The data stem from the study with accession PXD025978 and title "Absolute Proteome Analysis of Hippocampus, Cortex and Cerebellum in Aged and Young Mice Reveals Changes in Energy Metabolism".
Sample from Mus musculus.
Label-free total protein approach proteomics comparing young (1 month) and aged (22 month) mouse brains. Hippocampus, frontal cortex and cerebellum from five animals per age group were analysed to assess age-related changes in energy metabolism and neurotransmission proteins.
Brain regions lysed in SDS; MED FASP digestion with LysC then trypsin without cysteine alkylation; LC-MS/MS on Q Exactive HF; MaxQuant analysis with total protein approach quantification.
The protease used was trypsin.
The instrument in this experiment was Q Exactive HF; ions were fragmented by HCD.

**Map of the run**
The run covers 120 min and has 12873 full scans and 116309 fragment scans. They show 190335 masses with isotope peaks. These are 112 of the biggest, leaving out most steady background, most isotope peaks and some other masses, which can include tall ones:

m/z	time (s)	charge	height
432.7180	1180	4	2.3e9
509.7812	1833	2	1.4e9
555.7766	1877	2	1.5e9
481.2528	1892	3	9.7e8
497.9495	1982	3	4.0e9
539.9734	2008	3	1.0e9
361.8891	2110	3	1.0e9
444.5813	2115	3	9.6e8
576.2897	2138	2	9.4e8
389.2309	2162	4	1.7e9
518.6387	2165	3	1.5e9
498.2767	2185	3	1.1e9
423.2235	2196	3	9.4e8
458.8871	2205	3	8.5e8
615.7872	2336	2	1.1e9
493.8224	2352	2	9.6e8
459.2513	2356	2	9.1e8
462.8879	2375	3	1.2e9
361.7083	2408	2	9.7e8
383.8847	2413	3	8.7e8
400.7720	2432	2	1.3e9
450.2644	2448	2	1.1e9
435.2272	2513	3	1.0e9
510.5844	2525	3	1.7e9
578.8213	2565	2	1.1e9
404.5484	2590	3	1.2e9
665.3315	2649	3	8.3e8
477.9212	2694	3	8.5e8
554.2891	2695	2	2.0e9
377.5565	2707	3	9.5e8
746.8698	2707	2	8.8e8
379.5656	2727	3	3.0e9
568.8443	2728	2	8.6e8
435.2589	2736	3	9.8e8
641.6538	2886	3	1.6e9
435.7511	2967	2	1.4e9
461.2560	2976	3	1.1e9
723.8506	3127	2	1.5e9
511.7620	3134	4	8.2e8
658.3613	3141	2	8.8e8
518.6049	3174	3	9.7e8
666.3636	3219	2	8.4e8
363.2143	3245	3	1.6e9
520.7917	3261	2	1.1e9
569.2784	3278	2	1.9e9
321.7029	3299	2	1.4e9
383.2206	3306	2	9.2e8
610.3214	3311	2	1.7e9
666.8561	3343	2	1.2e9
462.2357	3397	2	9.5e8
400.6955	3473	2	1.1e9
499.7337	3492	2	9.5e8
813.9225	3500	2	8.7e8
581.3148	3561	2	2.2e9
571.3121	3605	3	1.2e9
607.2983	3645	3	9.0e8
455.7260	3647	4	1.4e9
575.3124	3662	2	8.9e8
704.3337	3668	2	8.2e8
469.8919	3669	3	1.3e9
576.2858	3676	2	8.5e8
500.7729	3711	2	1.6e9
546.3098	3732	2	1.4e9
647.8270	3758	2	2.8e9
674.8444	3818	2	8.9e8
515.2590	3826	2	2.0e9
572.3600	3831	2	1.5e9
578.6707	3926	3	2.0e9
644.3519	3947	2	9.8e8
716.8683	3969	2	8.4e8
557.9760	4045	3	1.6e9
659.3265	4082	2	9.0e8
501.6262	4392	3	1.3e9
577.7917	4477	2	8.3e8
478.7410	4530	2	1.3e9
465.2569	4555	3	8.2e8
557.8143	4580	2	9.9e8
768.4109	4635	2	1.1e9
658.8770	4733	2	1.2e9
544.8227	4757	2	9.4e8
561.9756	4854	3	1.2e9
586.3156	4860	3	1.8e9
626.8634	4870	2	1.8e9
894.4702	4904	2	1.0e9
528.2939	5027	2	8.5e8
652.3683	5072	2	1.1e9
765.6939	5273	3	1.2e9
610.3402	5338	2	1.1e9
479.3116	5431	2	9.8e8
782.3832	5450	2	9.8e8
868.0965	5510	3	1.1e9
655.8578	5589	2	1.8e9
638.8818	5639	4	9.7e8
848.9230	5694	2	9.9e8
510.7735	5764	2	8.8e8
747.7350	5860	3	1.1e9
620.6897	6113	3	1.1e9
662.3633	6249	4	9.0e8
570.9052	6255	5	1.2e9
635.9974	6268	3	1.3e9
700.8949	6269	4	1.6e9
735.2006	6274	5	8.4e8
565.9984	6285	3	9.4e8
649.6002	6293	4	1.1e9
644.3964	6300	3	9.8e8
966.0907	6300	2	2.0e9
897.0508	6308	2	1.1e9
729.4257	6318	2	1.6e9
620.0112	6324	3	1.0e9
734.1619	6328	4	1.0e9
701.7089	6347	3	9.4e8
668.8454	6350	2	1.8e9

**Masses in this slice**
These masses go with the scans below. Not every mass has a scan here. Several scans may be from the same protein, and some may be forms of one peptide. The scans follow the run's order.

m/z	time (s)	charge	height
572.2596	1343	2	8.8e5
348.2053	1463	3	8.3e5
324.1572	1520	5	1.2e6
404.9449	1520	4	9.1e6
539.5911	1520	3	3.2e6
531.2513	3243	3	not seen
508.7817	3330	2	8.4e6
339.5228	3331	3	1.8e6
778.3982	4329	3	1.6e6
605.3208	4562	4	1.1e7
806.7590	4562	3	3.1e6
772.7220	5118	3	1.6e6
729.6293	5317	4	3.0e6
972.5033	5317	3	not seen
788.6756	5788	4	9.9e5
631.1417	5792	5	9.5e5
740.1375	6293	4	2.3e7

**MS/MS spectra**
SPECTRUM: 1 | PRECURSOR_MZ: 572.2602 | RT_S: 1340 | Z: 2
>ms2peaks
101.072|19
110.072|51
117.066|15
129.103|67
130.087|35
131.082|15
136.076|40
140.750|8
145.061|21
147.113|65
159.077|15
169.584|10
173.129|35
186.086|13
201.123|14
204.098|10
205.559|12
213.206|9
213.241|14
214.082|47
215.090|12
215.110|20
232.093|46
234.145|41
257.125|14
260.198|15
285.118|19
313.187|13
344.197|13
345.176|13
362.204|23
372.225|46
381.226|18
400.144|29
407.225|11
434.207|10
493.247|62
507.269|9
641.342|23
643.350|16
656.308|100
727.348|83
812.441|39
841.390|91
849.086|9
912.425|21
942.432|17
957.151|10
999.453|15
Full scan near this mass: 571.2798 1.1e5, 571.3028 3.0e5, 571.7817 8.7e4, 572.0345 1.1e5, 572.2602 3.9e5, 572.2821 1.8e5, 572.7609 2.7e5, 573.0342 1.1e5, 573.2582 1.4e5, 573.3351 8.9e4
Peak annotations:
* 101.072 = imm. Q
* 117.066 = a2
* 129.103 = y1-H2O
* 130.087 = y1-NH3
* 131.082 = internal SA-CO
* 136.076 = imm. Y
* 145.061 = b2
* 147.113 = y1
* 159.077 = internal SA
* 186.086 = internal AN
* 204.098 = a3
* 214.082 = b3-H2O
* 232.093 = b3
* 234.145 = y2
* 257.125 = internal ANA
* 285.118 = b4-H2O
* 344.197 = y3-H2O
* 345.176 = y3-NH3
* 362.204 = y3
* 400.144 = b5-NH3
* 493.247 = y4
* 656.308 = y5
* 727.348 = y6
* 841.390 = y7
* 912.425 = y8
* 999.453 = y9
Best match: SGSANAYMQSK
Chance of being right: 0.99
Could also be: none found
Protein: A-type voltage-gated potassium channel KCND2 (Kcnd2, Q9Z0V2)

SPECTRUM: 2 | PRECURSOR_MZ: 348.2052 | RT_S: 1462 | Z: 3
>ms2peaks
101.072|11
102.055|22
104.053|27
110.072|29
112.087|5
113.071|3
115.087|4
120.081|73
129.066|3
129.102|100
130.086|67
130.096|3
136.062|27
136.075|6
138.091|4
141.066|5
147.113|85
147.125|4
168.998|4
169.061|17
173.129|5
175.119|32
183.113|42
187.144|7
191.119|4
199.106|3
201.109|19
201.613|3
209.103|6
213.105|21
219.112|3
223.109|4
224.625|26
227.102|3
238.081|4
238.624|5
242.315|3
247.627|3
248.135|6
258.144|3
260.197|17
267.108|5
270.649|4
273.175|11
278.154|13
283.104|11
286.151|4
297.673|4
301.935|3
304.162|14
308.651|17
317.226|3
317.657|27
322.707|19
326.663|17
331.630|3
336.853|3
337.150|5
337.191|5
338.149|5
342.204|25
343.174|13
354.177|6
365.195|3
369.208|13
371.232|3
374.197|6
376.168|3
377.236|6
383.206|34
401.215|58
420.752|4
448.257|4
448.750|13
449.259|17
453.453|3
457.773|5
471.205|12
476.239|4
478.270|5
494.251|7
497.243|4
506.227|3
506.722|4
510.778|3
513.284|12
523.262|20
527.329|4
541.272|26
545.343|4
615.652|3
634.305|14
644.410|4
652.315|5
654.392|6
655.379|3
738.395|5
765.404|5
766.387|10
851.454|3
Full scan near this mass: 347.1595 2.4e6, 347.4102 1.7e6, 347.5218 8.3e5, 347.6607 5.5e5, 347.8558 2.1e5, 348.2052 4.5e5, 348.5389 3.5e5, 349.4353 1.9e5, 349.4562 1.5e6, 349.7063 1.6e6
Peak annotations:
* 101.072 = a1
* 102.055 = imm. E
* 112.087 = imm. R-NH3
* 129.102 = y1-H2O
* 130.086 = y1-NH3
* 147.113 = y1
* 169.061 = b2-NH3
* 260.197 = y2
* 273.175 = y4 2+
* 283.104 = b3-NH3
* 322.707 = y5 2+
* 342.204 = parent-H2O 3+
* 371.232 = y3-H2O
* 383.206 = b7-H2O 2+
* 420.752 = y7-NH3 2+
* 448.750 = b8 2+
* 449.259 = y8-NH3 2+
* 457.773 = y8 2+
* 527.329 = y4-H2O
* 545.343 = y4
* 644.410 = y5
* 765.404 = b7-H2O
* 766.387 = b7-NH3
Best match: QGNVVRELK
Chance of being right: 0.95
Could also be: none found
Protein: Methionine--tRNA ligase, cytoplasmic (Mars1, Q68FL6)

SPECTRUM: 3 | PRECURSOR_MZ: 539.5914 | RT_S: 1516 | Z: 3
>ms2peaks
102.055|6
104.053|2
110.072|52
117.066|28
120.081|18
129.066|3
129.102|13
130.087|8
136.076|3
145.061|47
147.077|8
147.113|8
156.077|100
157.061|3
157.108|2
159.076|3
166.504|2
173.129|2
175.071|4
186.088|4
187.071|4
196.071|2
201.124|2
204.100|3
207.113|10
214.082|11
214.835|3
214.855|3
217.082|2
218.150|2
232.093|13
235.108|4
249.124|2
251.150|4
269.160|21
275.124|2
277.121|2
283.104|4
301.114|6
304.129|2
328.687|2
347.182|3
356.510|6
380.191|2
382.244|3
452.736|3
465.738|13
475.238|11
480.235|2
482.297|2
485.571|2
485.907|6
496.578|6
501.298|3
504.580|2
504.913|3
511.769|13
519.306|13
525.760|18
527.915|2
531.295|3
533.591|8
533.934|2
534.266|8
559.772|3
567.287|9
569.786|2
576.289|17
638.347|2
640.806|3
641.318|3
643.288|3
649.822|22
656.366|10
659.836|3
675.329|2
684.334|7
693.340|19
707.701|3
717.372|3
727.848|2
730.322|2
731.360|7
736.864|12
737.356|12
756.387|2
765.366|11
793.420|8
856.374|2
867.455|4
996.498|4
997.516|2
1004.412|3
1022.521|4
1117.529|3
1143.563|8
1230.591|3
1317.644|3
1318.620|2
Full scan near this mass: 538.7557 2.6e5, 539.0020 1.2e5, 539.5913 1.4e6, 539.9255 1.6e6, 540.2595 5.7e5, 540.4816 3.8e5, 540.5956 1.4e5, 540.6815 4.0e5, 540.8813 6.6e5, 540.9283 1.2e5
Peak annotations:
* 102.055 = imm. E
* 110.072 = imm. H
* 117.066 = a2
* 120.081 = imm. F
* 145.061 = b2
* 147.077 = internal SS-CO
* 156.077 = y1
* 157.061 = internal SS-H2O
* 175.071 = internal SS
* 204.100 = a3
* 207.113 = internal SF-CO
* 214.082 = b3-H2O
* 232.093 = b3
* 235.108 = internal SF
* 249.124 = internal FE-CO
* 251.150 = y2-H2O
* 269.160 = y2
* 275.124 = internal HH
* 277.121 = internal FE
* 301.114 = b4-H2O
* 328.687 = y5 2+
* 382.244 = y3
* 452.736 = y7-NH3 2+
* 511.769 = y8 2+
* 519.306 = y4
* 533.591 = parent-H2O 3+
* 567.287 = y9-H2O 2+
* 576.289 = y9 2+
* 641.318 = y10-NH3 2+
* 649.822 = y10 2+
* 656.366 = y5
* 684.334 = y11-H2O 2+
* 693.340 = y11 2+
* 727.848 = y12-H2O 2+
* 736.864 = y12 2+
* 765.366 = y13 2+
* 793.420 = y6
* 1022.521 = y8
Best match: SGSSFETQHHHLLH
Chance of being right: 0.99
Could also be: none found
Protein: A-type voltage-gated potassium channel KCND2 (Kcnd2, Q9Z0V2)

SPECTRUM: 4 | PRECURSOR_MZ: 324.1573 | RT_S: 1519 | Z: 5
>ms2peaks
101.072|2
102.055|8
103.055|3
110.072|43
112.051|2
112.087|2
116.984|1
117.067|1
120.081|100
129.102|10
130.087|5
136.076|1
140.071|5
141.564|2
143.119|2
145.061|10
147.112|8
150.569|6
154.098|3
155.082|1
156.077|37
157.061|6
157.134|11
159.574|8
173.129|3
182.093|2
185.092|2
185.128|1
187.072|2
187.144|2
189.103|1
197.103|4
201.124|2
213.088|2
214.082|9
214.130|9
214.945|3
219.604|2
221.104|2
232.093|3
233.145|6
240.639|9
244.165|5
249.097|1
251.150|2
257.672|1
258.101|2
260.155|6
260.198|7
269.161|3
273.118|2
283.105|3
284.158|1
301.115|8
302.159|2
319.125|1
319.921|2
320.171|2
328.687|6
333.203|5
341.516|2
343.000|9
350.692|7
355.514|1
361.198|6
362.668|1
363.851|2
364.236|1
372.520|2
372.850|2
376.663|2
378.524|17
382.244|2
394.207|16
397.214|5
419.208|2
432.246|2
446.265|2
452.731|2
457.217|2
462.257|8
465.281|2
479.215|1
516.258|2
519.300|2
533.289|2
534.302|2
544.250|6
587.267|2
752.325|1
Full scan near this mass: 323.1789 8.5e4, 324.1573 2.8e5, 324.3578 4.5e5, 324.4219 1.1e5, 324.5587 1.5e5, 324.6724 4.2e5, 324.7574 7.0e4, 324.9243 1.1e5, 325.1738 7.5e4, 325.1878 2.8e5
Same neutral mass as scan 3, in a different charge state and at about the same time. Shared peaks include scan 3's b2, b3, y1, y2, y3, y4 and y5 2+.
Peak annotations:
* 101.072 = imm. Q
* 102.055 = imm. E
* 110.072 = imm. H
* 117.067 = a2
* 120.081 = imm. F
* 145.061 = b2
* 156.077 = y1
* 214.082 = b3-H2O
* 232.093 = b3
* 251.150 = y2-H2O
* 260.155 = y4 2+
* 269.161 = y2
* 301.115 = b4-H2O
* 319.125 = b4
* 328.687 = y5 2+
* 341.516 = y8 3+
* 364.236 = y3-H2O
* 382.244 = y3
* 397.214 = y6 2+
* 452.731 = y7-NH3 2+
* 519.300 = y4
Best match: SGSSFETQHHHLLH
Chance of being right: 0.99
Could also be: none found
Protein: A-type voltage-gated potassium channel KCND2 (Kcnd2, Q9Z0V2)

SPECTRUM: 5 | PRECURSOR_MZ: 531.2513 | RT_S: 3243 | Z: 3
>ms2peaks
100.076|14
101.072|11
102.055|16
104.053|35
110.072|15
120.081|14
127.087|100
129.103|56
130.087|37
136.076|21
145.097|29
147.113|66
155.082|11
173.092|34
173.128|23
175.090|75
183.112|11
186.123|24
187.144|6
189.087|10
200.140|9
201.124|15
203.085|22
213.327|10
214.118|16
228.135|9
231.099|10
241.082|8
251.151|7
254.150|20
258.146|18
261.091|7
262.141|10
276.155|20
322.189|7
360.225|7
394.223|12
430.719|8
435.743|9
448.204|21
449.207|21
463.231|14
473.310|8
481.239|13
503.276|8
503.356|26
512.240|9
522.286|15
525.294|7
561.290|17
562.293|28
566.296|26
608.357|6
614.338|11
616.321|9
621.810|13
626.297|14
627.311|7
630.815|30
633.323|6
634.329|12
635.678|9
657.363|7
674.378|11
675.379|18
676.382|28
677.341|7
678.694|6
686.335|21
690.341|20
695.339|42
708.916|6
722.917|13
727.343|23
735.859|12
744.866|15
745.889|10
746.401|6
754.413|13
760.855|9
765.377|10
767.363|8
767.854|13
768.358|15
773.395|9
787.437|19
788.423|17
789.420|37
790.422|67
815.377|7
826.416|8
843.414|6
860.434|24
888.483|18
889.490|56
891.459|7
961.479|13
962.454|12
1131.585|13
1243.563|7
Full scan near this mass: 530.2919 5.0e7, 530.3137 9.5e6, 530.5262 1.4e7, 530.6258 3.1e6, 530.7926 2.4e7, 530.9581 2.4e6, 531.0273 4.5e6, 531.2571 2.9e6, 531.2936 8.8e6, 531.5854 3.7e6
Peak annotations:
* 102.055 = imm. E
* 104.053 = imm. M
* 129.103 = y1-H2O
* 130.087 = y1-NH3
* 147.113 = y1
* 175.090 = a2
* 203.085 = b2
* 262.141 = y2
* 430.719 = y7 2+
* 481.239 = y8 2+
* 566.296 = y10 2+
* 621.810 = y11-H2O 2+
* 630.815 = y11 2+
* 686.335 = y12-H2O 2+
* 695.339 = y12 2+
* 760.855 = y13 2+
* 860.434 = y7
* 961.479 = y8
* 1131.585 = y10
Best match: AMEEGLTPREICDK
Chance of being right: 0.90
Could also be: none found
Protein: Methionine--tRNA ligase, cytoplasmic (Mars1, Q68FL6)

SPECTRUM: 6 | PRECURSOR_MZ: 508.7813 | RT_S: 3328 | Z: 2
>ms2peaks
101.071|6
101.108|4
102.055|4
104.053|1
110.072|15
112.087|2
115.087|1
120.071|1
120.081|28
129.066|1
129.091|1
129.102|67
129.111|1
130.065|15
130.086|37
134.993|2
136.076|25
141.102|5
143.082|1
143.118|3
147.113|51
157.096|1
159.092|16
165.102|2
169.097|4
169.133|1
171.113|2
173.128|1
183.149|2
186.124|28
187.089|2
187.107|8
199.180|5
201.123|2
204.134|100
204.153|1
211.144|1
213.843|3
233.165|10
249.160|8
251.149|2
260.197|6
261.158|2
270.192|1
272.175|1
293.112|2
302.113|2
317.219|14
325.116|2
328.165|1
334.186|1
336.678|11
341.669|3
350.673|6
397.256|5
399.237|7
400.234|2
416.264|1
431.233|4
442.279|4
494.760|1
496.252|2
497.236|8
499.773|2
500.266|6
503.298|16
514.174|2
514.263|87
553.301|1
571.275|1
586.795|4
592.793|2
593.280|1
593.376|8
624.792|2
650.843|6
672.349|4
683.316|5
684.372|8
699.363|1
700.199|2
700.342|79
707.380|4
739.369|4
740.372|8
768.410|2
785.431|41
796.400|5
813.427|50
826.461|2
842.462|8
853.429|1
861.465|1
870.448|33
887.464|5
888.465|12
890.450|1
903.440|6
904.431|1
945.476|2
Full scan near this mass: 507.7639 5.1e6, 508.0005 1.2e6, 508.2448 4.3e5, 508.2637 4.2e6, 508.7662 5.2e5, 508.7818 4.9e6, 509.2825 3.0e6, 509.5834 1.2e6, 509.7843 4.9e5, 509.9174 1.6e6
Peak annotations:
* 101.108 = imm. K
* 102.055 = imm. E
* 112.087 = imm. R-NH3
* 129.102 = y1-H2O
* 129.111 = a1
* 130.086 = y1-NH3
* 143.118 = internal LG-CO
* 147.113 = y1
* 159.092 = imm. W
* 171.113 = internal LG
* 186.124 = y2-H2O
* 187.107 = y2-NH3
* 204.134 = y2
* 270.192 = b2
* 302.113 = internal DW
* 317.219 = y3
* 341.669 = b5-H2O 2+
* 350.673 = b5 2+
* 399.237 = b3
* 496.252 = b4-H2O
* 497.236 = b4-NH3
* 499.773 = parent-H2O 2+
* 500.266 = parent-NH3 2+
* 503.298 = y4
* 514.263 = b4
* 672.349 = a5
* 683.316 = b5-NH3
* 700.342 = b5
* 785.431 = a6
* 796.400 = b6-NH3
* 813.427 = b6
* 853.429 = b7-NH3
* 870.448 = b7
Best match: RLEDWLGK
Chance of being right: 0.99
Could also be: none found
Protein: Methionine--tRNA ligase, cytoplasmic (Mars1, Q68FL6)

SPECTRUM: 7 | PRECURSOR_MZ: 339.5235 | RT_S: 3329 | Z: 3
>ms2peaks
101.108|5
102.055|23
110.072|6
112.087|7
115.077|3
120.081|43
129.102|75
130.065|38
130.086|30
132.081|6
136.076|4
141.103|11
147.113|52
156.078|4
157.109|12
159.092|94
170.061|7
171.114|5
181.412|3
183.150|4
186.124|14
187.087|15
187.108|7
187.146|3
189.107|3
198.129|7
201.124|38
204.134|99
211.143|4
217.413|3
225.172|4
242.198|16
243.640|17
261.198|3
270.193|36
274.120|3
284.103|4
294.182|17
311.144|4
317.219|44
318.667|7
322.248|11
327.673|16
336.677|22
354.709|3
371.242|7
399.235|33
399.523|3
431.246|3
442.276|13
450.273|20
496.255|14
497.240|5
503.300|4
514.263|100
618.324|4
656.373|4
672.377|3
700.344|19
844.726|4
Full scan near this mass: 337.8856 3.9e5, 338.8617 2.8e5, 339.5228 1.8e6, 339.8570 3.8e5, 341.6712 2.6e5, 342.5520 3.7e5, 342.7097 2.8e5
The same neutral mass as scan 6, at another charge and at about the same time. The peaks in common include scan 6's b2, b3, b4, b5, y1, y2, y3 and y4.
Peak annotations:
* 101.108 = imm. K
* 102.055 = imm. E
* 112.087 = imm. R-NH3
* 129.102 = y1-H2O
* 130.086 = y1-NH3
* 147.113 = y1
* 159.092 = imm. W
* 171.114 = internal LG
* 186.124 = y2-H2O
* 187.108 = y2-NH3
* 204.134 = y2
* 242.198 = a2
* 243.640 = y4-NH3 2+
* 270.193 = b2
* 317.219 = y3
* 371.242 = a3
* 399.235 = b3
* 496.255 = b4-H2O
* 497.240 = b4-NH3
* 503.300 = y4
* 514.263 = b4
* 618.324 = y5
* 700.344 = b5
Best match: RLEDWLGK
Chance of being right: 0.99
Could also be: none found
Protein: Methionine--tRNA ligase, cytoplasmic (Mars1, Q68FL6)

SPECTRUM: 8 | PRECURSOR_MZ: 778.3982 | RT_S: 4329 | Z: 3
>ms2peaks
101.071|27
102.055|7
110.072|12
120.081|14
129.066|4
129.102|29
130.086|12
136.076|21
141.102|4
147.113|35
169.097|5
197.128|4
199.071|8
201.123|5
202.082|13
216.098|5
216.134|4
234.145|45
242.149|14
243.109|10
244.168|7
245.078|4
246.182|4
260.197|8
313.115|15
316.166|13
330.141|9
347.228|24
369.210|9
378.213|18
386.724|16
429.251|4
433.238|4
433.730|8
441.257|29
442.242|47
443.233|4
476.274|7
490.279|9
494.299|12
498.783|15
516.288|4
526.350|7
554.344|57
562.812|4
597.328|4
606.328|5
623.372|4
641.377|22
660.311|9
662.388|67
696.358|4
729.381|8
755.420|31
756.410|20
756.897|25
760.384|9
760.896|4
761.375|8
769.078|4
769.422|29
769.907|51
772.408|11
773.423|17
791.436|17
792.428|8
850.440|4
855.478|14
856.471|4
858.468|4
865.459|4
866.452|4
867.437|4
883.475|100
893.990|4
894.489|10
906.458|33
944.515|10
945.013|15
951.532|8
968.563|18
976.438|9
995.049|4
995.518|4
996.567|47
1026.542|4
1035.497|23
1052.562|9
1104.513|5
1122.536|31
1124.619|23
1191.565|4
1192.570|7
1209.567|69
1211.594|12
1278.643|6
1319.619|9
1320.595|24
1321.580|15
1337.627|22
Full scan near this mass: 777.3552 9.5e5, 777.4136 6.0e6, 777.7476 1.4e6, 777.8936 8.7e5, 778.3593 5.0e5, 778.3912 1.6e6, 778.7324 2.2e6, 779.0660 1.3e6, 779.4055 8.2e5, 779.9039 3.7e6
Peak annotations:
* 101.071 = imm. Q
* 102.055 = imm. E
* 120.081 = imm. F
* 129.102 = y1-H2O
* 130.086 = y1-NH3
* 141.102 = internal PA-CO
* 147.113 = y1
* 169.097 = internal PA
* 201.123 = internal LS
* 202.082 = internal SN
* 216.098 = internal QS
* 216.134 = y2-H2O
* 234.145 = y2
* 242.149 = internal QL
* 243.109 = internal NQ
* 245.078 = internal ED
* 316.166 = internal PAF
* 330.141 = internal SNQ
* 347.228 = y3
* 369.210 = b7-H2O 2+
* 378.213 = b7 2+
* 429.251 = internal PAFI
* 433.238 = b8-H2O 2+
* 433.730 = b8-NH3 2+
* 441.257 = b4
* 442.242 = b8 2+
* 494.299 = y4
* 498.783 = b9 2+
* 526.350 = a5
* 554.344 = b5
* 562.812 = b10 2+
* 597.328 = b11-H2O 2+
* 606.328 = b11 2+
* 641.377 = b6
* 660.311 = y12-H2O 2+
* 662.388 = y6
* 755.420 = b7
* 773.423 = y7-H2O
* 791.436 = y7
* 855.478 = a8
* 865.459 = b8-H2O
* 866.452 = b8-NH3
* 883.475 = b8
* 906.458 = y8
* 968.563 = a9
* 996.567 = b9
* 1035.497 = y9
* 1104.513 = y10-H2O
* 1122.536 = y10
* 1124.619 = b10
* 1191.565 = y11-H2O
* 1209.567 = y11
* 1319.619 = y12-H2O
* 1320.595 = y12-NH3
* 1337.627 = y12
Best match: RNGLLSNQLQSSEDEPAFISK
Chance of being right: 0.99
Could also be: none found
Protein: A-type voltage-gated potassium channel KCND2 (Kcnd2, Q9Z0V2)

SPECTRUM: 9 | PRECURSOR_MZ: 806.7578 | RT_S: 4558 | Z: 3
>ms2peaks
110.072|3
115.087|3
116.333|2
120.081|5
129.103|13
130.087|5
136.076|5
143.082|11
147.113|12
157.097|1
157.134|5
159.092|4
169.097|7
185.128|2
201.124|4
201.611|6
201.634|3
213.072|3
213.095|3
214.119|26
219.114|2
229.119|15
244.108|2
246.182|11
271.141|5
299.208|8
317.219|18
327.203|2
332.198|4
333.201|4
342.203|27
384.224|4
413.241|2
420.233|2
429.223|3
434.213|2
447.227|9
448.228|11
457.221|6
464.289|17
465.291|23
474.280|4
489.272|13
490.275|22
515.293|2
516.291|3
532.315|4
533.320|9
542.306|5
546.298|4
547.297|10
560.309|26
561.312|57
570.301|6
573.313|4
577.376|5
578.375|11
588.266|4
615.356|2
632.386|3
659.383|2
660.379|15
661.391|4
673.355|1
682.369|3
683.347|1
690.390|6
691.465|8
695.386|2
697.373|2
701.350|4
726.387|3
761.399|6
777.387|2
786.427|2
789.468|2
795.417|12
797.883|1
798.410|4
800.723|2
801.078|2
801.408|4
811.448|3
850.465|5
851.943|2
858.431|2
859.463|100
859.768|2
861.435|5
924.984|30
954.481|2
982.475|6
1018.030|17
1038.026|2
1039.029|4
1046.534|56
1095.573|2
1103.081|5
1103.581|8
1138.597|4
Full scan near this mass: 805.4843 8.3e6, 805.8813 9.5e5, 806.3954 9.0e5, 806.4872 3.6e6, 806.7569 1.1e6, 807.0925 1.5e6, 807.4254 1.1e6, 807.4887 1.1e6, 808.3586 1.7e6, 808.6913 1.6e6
Peak annotations:
* 115.087 = a2
* 129.103 = y1-H2O
* 130.087 = y1-NH3
* 143.082 = b2
* 147.113 = y1
* 157.134 = internal AI-CO
* 159.092 = imm. W
* 169.097 = internal PA
* 185.128 = internal AI
* 214.119 = b3
* 244.108 = internal GW
* 299.208 = a4
* 327.203 = b4
* 384.224 = b5
* 542.306 = y4-H2O
* 570.301 = b6
* 673.355 = y12-H2O 2+
* 682.369 = y12 2+
* 701.350 = b7
* 761.399 = y14 2+
* 801.078 = parent-NH3 3+
* 801.408 = parent-NH3 3+ iso1
* 850.465 = y16-H2O 2+
* 859.463 = y16 2+
* 924.984 = y17 2+
* 1018.030 = y18 2+
* 1038.026 = y19-NH3 2+
* 1046.534 = y19 2+
* 1103.081 = y20 2+
* 1103.581 = y20 2+ iso1
* 1138.597 = y21 2+
Best match: AAAIGWMPVASGPMPAPPRQERK
Chance of being right: 0.99
Could also be: none found
Protein: A-type voltage-gated potassium channel KCND2 (Kcnd2, Q9Z0V2)

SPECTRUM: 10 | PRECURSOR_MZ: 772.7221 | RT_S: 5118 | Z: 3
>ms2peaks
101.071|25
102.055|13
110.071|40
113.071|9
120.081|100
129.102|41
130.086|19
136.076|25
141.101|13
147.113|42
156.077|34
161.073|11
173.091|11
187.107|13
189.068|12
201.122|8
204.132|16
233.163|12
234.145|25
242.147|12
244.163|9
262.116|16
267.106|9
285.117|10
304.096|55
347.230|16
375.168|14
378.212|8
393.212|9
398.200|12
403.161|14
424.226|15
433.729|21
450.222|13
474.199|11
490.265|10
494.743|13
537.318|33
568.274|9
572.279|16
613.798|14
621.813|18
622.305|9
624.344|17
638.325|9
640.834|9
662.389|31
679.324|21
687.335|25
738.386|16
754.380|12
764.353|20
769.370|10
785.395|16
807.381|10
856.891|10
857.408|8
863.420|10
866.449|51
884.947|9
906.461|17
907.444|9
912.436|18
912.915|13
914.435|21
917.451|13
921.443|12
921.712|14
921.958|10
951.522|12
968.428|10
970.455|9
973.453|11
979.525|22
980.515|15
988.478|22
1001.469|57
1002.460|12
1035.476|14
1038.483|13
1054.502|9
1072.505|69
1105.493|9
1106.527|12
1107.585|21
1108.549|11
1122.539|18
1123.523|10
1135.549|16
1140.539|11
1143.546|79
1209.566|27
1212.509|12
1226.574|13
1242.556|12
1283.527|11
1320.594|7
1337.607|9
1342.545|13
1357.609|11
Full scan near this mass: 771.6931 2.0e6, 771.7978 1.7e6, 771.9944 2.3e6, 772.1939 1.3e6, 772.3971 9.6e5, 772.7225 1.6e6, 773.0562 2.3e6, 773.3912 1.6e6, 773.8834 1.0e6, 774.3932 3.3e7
Relative to scan 8, the neutral mass is about 17.03 Da lighter. The peaks in common include that scan's y1, y2, y3, y6, y8, y10, y11 and y12. Shifted by that mass: that scan's b4 to 424.226, b5 to 537.318, b6 to 624.344, b7 to 738.386, b8 to 866.449.
Peak annotations:
* 101.071 = imm. Q
* 102.055 = imm. E
* 120.081 = imm. F
* 129.102 = y1-H2O
* 130.086 = y1-NH3
* 147.113 = y1
* 156.077 = b3 2+
* 234.145 = y2
* 347.230 = y3
* 424.226 = b4
* 433.729 = b8 2+
* 490.265 = b9 2+
* 537.318 = b5
* 624.344 = b6
* 662.389 = y6
* 738.386 = b7
* 866.449 = b8
* 906.461 = y8
* 979.525 = b9
* 1105.493 = y10-NH3
* 1107.585 = b10
* 1122.539 = y10
* 1209.566 = y11
* 1320.594 = y12-NH3
* 1337.607 = y12
Best match: RN[-17.0265]GLLSNQLQSSEDEPAFISK
Chance of being right: 0.70
Could also be: anything else 0.30
Protein: A-type voltage-gated potassium channel KCND2 (Kcnd2, Q9Z0V2), if the peptide is right

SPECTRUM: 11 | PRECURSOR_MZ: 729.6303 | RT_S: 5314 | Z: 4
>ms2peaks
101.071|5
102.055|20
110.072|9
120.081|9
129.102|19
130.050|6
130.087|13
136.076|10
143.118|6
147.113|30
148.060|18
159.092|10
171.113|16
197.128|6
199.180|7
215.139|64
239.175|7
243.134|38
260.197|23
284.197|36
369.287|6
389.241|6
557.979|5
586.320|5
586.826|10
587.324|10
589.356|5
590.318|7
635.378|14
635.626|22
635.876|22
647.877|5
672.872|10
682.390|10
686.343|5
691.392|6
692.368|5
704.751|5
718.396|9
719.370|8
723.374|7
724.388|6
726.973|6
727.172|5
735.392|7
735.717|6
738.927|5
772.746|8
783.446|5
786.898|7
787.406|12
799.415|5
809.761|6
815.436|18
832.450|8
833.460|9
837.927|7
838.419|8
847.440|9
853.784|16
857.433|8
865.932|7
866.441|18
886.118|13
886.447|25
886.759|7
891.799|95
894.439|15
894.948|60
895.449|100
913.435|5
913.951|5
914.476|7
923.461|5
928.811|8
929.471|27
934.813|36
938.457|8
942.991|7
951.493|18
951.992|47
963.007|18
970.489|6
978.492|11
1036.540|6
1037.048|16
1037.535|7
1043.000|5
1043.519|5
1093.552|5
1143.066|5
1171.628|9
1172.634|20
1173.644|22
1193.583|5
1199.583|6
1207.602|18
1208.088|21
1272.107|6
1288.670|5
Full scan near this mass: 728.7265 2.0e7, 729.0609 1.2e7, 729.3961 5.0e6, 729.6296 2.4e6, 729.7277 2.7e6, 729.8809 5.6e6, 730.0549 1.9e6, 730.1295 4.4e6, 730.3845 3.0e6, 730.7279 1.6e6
Peak annotations:
* 101.071 = imm. Q
* 102.055 = imm. E
* 120.081 = imm. F
* 129.102 = y1-H2O
* 130.087 = y1-NH3
* 147.113 = y1
* 215.139 = a2
* 243.134 = b2
* 260.197 = y2
* 389.241 = y3
* 589.356 = y5
* 718.396 = y6
* 772.746 = y20 3+
* 815.436 = y21 3+
* 847.440 = y7
* 853.784 = y22 3+
* 857.433 = b14 2+
* 886.118 = b23 3+
* 886.447 = b23 3+ iso1
* 891.799 = y23 3+
* 914.476 = b16 2+
* 934.813 = y24 3+
* 978.492 = b17 2+
* 1093.552 = y19-NH3 2+
* 1207.602 = b21 2+
Best match: LENDQIENLRQRFGGGQLEESLELK
Chance of being right: 0.99
Could also be: none found
Protein: a variant or close relative of Methionine--tRNA ligase, cytoplasmic (Mars1, Q68FL6)
Probably co-isolated: IGIIGGTGLDDPEILEGRTEK, charge 3, m/z 728.39; its peaks: b2 171.113, b3 284.197, y6 719.370, y7 832.450, y10 1171.628

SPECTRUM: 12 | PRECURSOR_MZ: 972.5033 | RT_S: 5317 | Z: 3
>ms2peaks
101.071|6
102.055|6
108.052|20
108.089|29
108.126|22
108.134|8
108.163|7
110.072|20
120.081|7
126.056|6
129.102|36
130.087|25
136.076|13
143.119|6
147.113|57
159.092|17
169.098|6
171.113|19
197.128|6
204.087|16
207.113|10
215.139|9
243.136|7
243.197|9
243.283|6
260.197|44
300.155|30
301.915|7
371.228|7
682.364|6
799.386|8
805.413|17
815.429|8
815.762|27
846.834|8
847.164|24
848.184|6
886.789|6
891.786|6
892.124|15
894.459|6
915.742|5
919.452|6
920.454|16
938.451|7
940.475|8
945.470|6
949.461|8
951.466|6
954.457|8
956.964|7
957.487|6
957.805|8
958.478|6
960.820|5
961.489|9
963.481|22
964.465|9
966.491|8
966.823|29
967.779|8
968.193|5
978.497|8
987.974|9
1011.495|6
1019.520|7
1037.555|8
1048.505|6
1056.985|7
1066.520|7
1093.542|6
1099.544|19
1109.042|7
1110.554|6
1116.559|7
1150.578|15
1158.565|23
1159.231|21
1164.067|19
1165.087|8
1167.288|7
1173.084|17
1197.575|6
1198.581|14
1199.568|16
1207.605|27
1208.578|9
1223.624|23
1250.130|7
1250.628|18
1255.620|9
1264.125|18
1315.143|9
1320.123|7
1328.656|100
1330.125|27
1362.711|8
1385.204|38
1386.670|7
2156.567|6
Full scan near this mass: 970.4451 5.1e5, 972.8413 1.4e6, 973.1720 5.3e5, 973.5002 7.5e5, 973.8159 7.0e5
Same neutral mass as scan 11, at another charge and at about the same time. Shared peaks include scan 11's b2, b17 2+, b21 2+, y1 and y2.
Peak annotations:
* 101.071 = imm. Q
* 102.055 = imm. E
* 120.081 = imm. F
* 129.102 = y1-H2O
* 130.087 = y1-NH3
* 147.113 = y1
* 215.139 = a2
* 243.136 = b2
* 260.197 = y2
* 371.228 = y3-H2O
* 966.491 = parent-H2O 3+
* 966.823 = parent-NH3 3+
* 978.497 = b17 2+
* 1037.555 = y18 2+
* 1093.542 = y19-NH3 2+
* 1099.544 = b19 2+
* 1164.067 = b20 2+
* 1198.581 = b21-H2O 2+
* 1207.605 = b21 2+
* 1208.578 = b10-NH3
* 1255.620 = b22-NH3 2+
* 1264.125 = b22 2+
* 1320.123 = b23-NH3 2+
* 1328.656 = b23 2+
* 1385.204 = b24 2+
Best match: LENDQIENLRQRFGGGQLEESLELK
Chance of being right: 0.90
Could also be: none found
Protein: a variant or close relative of Methionine--tRNA ligase, cytoplasmic (Mars1, Q68FL6)

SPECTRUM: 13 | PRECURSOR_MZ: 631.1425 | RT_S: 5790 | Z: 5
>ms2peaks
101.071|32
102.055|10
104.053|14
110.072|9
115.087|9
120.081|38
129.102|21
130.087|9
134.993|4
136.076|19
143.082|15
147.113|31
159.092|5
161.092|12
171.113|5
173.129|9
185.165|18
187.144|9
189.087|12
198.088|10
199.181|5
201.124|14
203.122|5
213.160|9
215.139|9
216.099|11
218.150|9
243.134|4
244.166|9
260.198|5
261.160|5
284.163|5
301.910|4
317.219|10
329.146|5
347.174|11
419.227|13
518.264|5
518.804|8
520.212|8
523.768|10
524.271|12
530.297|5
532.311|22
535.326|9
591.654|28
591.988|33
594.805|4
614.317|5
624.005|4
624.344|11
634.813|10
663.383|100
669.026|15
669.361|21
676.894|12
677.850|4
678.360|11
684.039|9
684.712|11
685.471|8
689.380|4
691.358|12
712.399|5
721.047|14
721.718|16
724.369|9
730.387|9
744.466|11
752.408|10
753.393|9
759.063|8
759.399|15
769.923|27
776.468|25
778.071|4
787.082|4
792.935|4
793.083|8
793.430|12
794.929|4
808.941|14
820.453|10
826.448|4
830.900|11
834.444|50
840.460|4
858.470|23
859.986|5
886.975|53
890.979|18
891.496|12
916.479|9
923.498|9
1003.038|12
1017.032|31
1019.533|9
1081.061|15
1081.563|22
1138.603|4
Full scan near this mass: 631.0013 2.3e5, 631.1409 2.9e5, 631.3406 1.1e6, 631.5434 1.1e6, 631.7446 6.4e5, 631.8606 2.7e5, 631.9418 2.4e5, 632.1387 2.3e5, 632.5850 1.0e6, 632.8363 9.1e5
Peak annotations:
* 101.071 = imm. Q
* 102.055 = imm. E
* 110.072 = imm. H
* 115.087 = internal AA-CO
* 120.081 = imm. F
* 129.102 = y1-H2O
* 130.087 = y1-NH3
* 136.076 = imm. Y
* 143.082 = internal AA
* 147.113 = y1
* 161.092 = a2
* 171.113 = internal IG
* 185.165 = internal LV-CO
* 187.144 = internal TI-CO
* 189.087 = b2
* 198.088 = internal NT-H2O
* 201.124 = y2-NH3
* 213.160 = internal LV
* 215.139 = internal TI
* 216.099 = internal NT
* 218.150 = y2
* 261.160 = internal FL
* 284.163 = b3-H2O
* 317.219 = y3
* 347.174 = internal GAAF
* 535.326 = y5
* 591.654 = b15 3+
* 591.988 = b15 3+ iso1
* 624.005 = b16 3+
* 663.383 = y7
* 669.361 = b6-NH3
* 678.360 = b17 3+
* 721.047 = b18 3+
* 759.063 = b19 3+
* 759.399 = b19 3+ iso1
* 776.468 = y8
* 858.470 = b14 2+
* 886.975 = b15 2+
* 1017.032 = b17 2+
* 1081.061 = b18 2+
* 1081.563 = b18 2+ iso1
Best match: TSLVERYVHDRFLVGPYQNTIGAAFVAK
Chance of being right: 0.99
Could also be: none found
Protein: Ras-related protein Rab-24 (Rab24, P35290)

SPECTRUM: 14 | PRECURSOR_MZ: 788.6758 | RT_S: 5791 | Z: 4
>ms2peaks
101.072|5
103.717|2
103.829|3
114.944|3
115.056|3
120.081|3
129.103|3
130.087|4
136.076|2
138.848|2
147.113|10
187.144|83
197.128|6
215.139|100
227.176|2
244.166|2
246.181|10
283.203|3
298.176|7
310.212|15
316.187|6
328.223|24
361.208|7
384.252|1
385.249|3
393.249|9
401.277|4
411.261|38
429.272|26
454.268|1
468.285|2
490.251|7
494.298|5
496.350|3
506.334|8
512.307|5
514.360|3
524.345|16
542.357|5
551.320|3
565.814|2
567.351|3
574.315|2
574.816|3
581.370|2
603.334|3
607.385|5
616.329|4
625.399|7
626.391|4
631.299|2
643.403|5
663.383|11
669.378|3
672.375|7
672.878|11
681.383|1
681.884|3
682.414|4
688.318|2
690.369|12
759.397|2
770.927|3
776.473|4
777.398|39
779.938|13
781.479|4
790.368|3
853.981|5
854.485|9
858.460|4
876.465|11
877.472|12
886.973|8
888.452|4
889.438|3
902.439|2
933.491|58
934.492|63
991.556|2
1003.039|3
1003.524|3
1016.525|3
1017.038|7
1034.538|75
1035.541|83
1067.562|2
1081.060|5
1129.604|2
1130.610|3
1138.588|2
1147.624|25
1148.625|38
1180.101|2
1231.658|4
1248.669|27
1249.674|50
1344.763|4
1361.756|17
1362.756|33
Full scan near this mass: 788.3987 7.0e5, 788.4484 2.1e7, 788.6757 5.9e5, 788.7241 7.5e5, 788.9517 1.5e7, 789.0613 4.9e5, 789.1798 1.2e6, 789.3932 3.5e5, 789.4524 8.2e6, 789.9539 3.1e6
The same neutral mass as scan 13, at another charge and at about the same time. Shared peaks include scan 13's b14 2+, b15 2+, b17 2+, b18 2+, y1, y7 and y8.
Peak annotations:
* 101.072 = imm. Q
* 120.081 = imm. F
* 129.103 = y1-H2O
* 130.087 = y1-NH3
* 136.076 = imm. Y
* 147.113 = y1
* 663.383 = y7
* 690.369 = y13 2+
* 759.397 = y15-H2O 2+
* 776.473 = y8
* 858.460 = b14 2+
* 886.973 = b15 2+
* 991.556 = y10
* 1017.038 = b17 2+
* 1067.562 = b9-H2O
* 1081.060 = b18 2+
* 1180.101 = b20-NH3 2+
Best match: TSLVERYVHDRFLVGPYQNTIGAAFVAK
Chance of being right: 0.75
Could also be: TLSVERYVHDRFLVGPYQNTIGAAFVAK 0.10
The peaks leave doubt about the order of one residue pair.
Protein: Ras-related protein Rab-24 (Rab24, P35290), if the peptide is right
Probably co-isolated: TILTLTGVSSLEDVK, charge 2, m/z 788.45; its peaks: b2 215.139, y2 246.181, b3 328.223, y3 361.208, b4 429.272, y4 490.251, b5 542.357, y5 603.334, b6 643.403, y7 777.398, y8 876.465, y9 933.491, y10 1034.538, y11 1147.624, y12 1248.669, y13 1361.756

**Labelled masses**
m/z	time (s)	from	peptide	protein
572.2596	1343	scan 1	SGSANAYMQSK	Kcnd2
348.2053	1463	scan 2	QGNVVRELK	Mars1
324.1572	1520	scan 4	SGSSFETQHHHLLH	Kcnd2
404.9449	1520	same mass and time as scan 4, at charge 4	SGSSFETQHHHLLH	Kcnd2
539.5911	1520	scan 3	SGSSFETQHHHLLH	Kcnd2
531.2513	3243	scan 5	AMEEGLTPREICDK	Mars1
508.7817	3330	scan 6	RLEDWLGK	Mars1
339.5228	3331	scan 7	RLEDWLGK	Mars1
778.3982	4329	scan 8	RNGLLSNQLQSSEDEPAFISK	Kcnd2
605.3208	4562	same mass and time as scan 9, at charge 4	AAAIGWMPVASGPMPAPPRQERK	Kcnd2
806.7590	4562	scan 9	AAAIGWMPVASGPMPAPPRQERK	Kcnd2
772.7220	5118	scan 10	RN[-17.0265]GLLSNQLQSSEDEPAFISK (uncertain)	Kcnd2, if the peptide is right
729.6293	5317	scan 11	LENDQIENLRQRFGGGQLEESLELK	a variant or close relative of Mars1
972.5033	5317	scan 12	LENDQIENLRQRFGGGQLEESLELK	a variant or close relative of Mars1
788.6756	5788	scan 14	TSLVERYVHDRFLVGPYQNTIGAAFVAK (uncertain)	Rab24, if the peptide is right
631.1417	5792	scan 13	TSLVERYVHDRFLVGPYQNTIGAAFVAK	Rab24
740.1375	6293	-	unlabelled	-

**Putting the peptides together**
- Scans 1, 3, 4, 8 and 9: 4 peptides of A-type voltage-gated potassium channel KCND2 (Kcnd2, Q9Z0V2). These scans cover residues 14-36 and 438-483 of its 630 residues. Scan 10 may belong here too.
- Scans 2, 5, 6, 7, 11 and 12: 4 peptides of Methionine--tRNA ligase, cytoplasmic (Mars1, Q68FL6) or of its close relatives.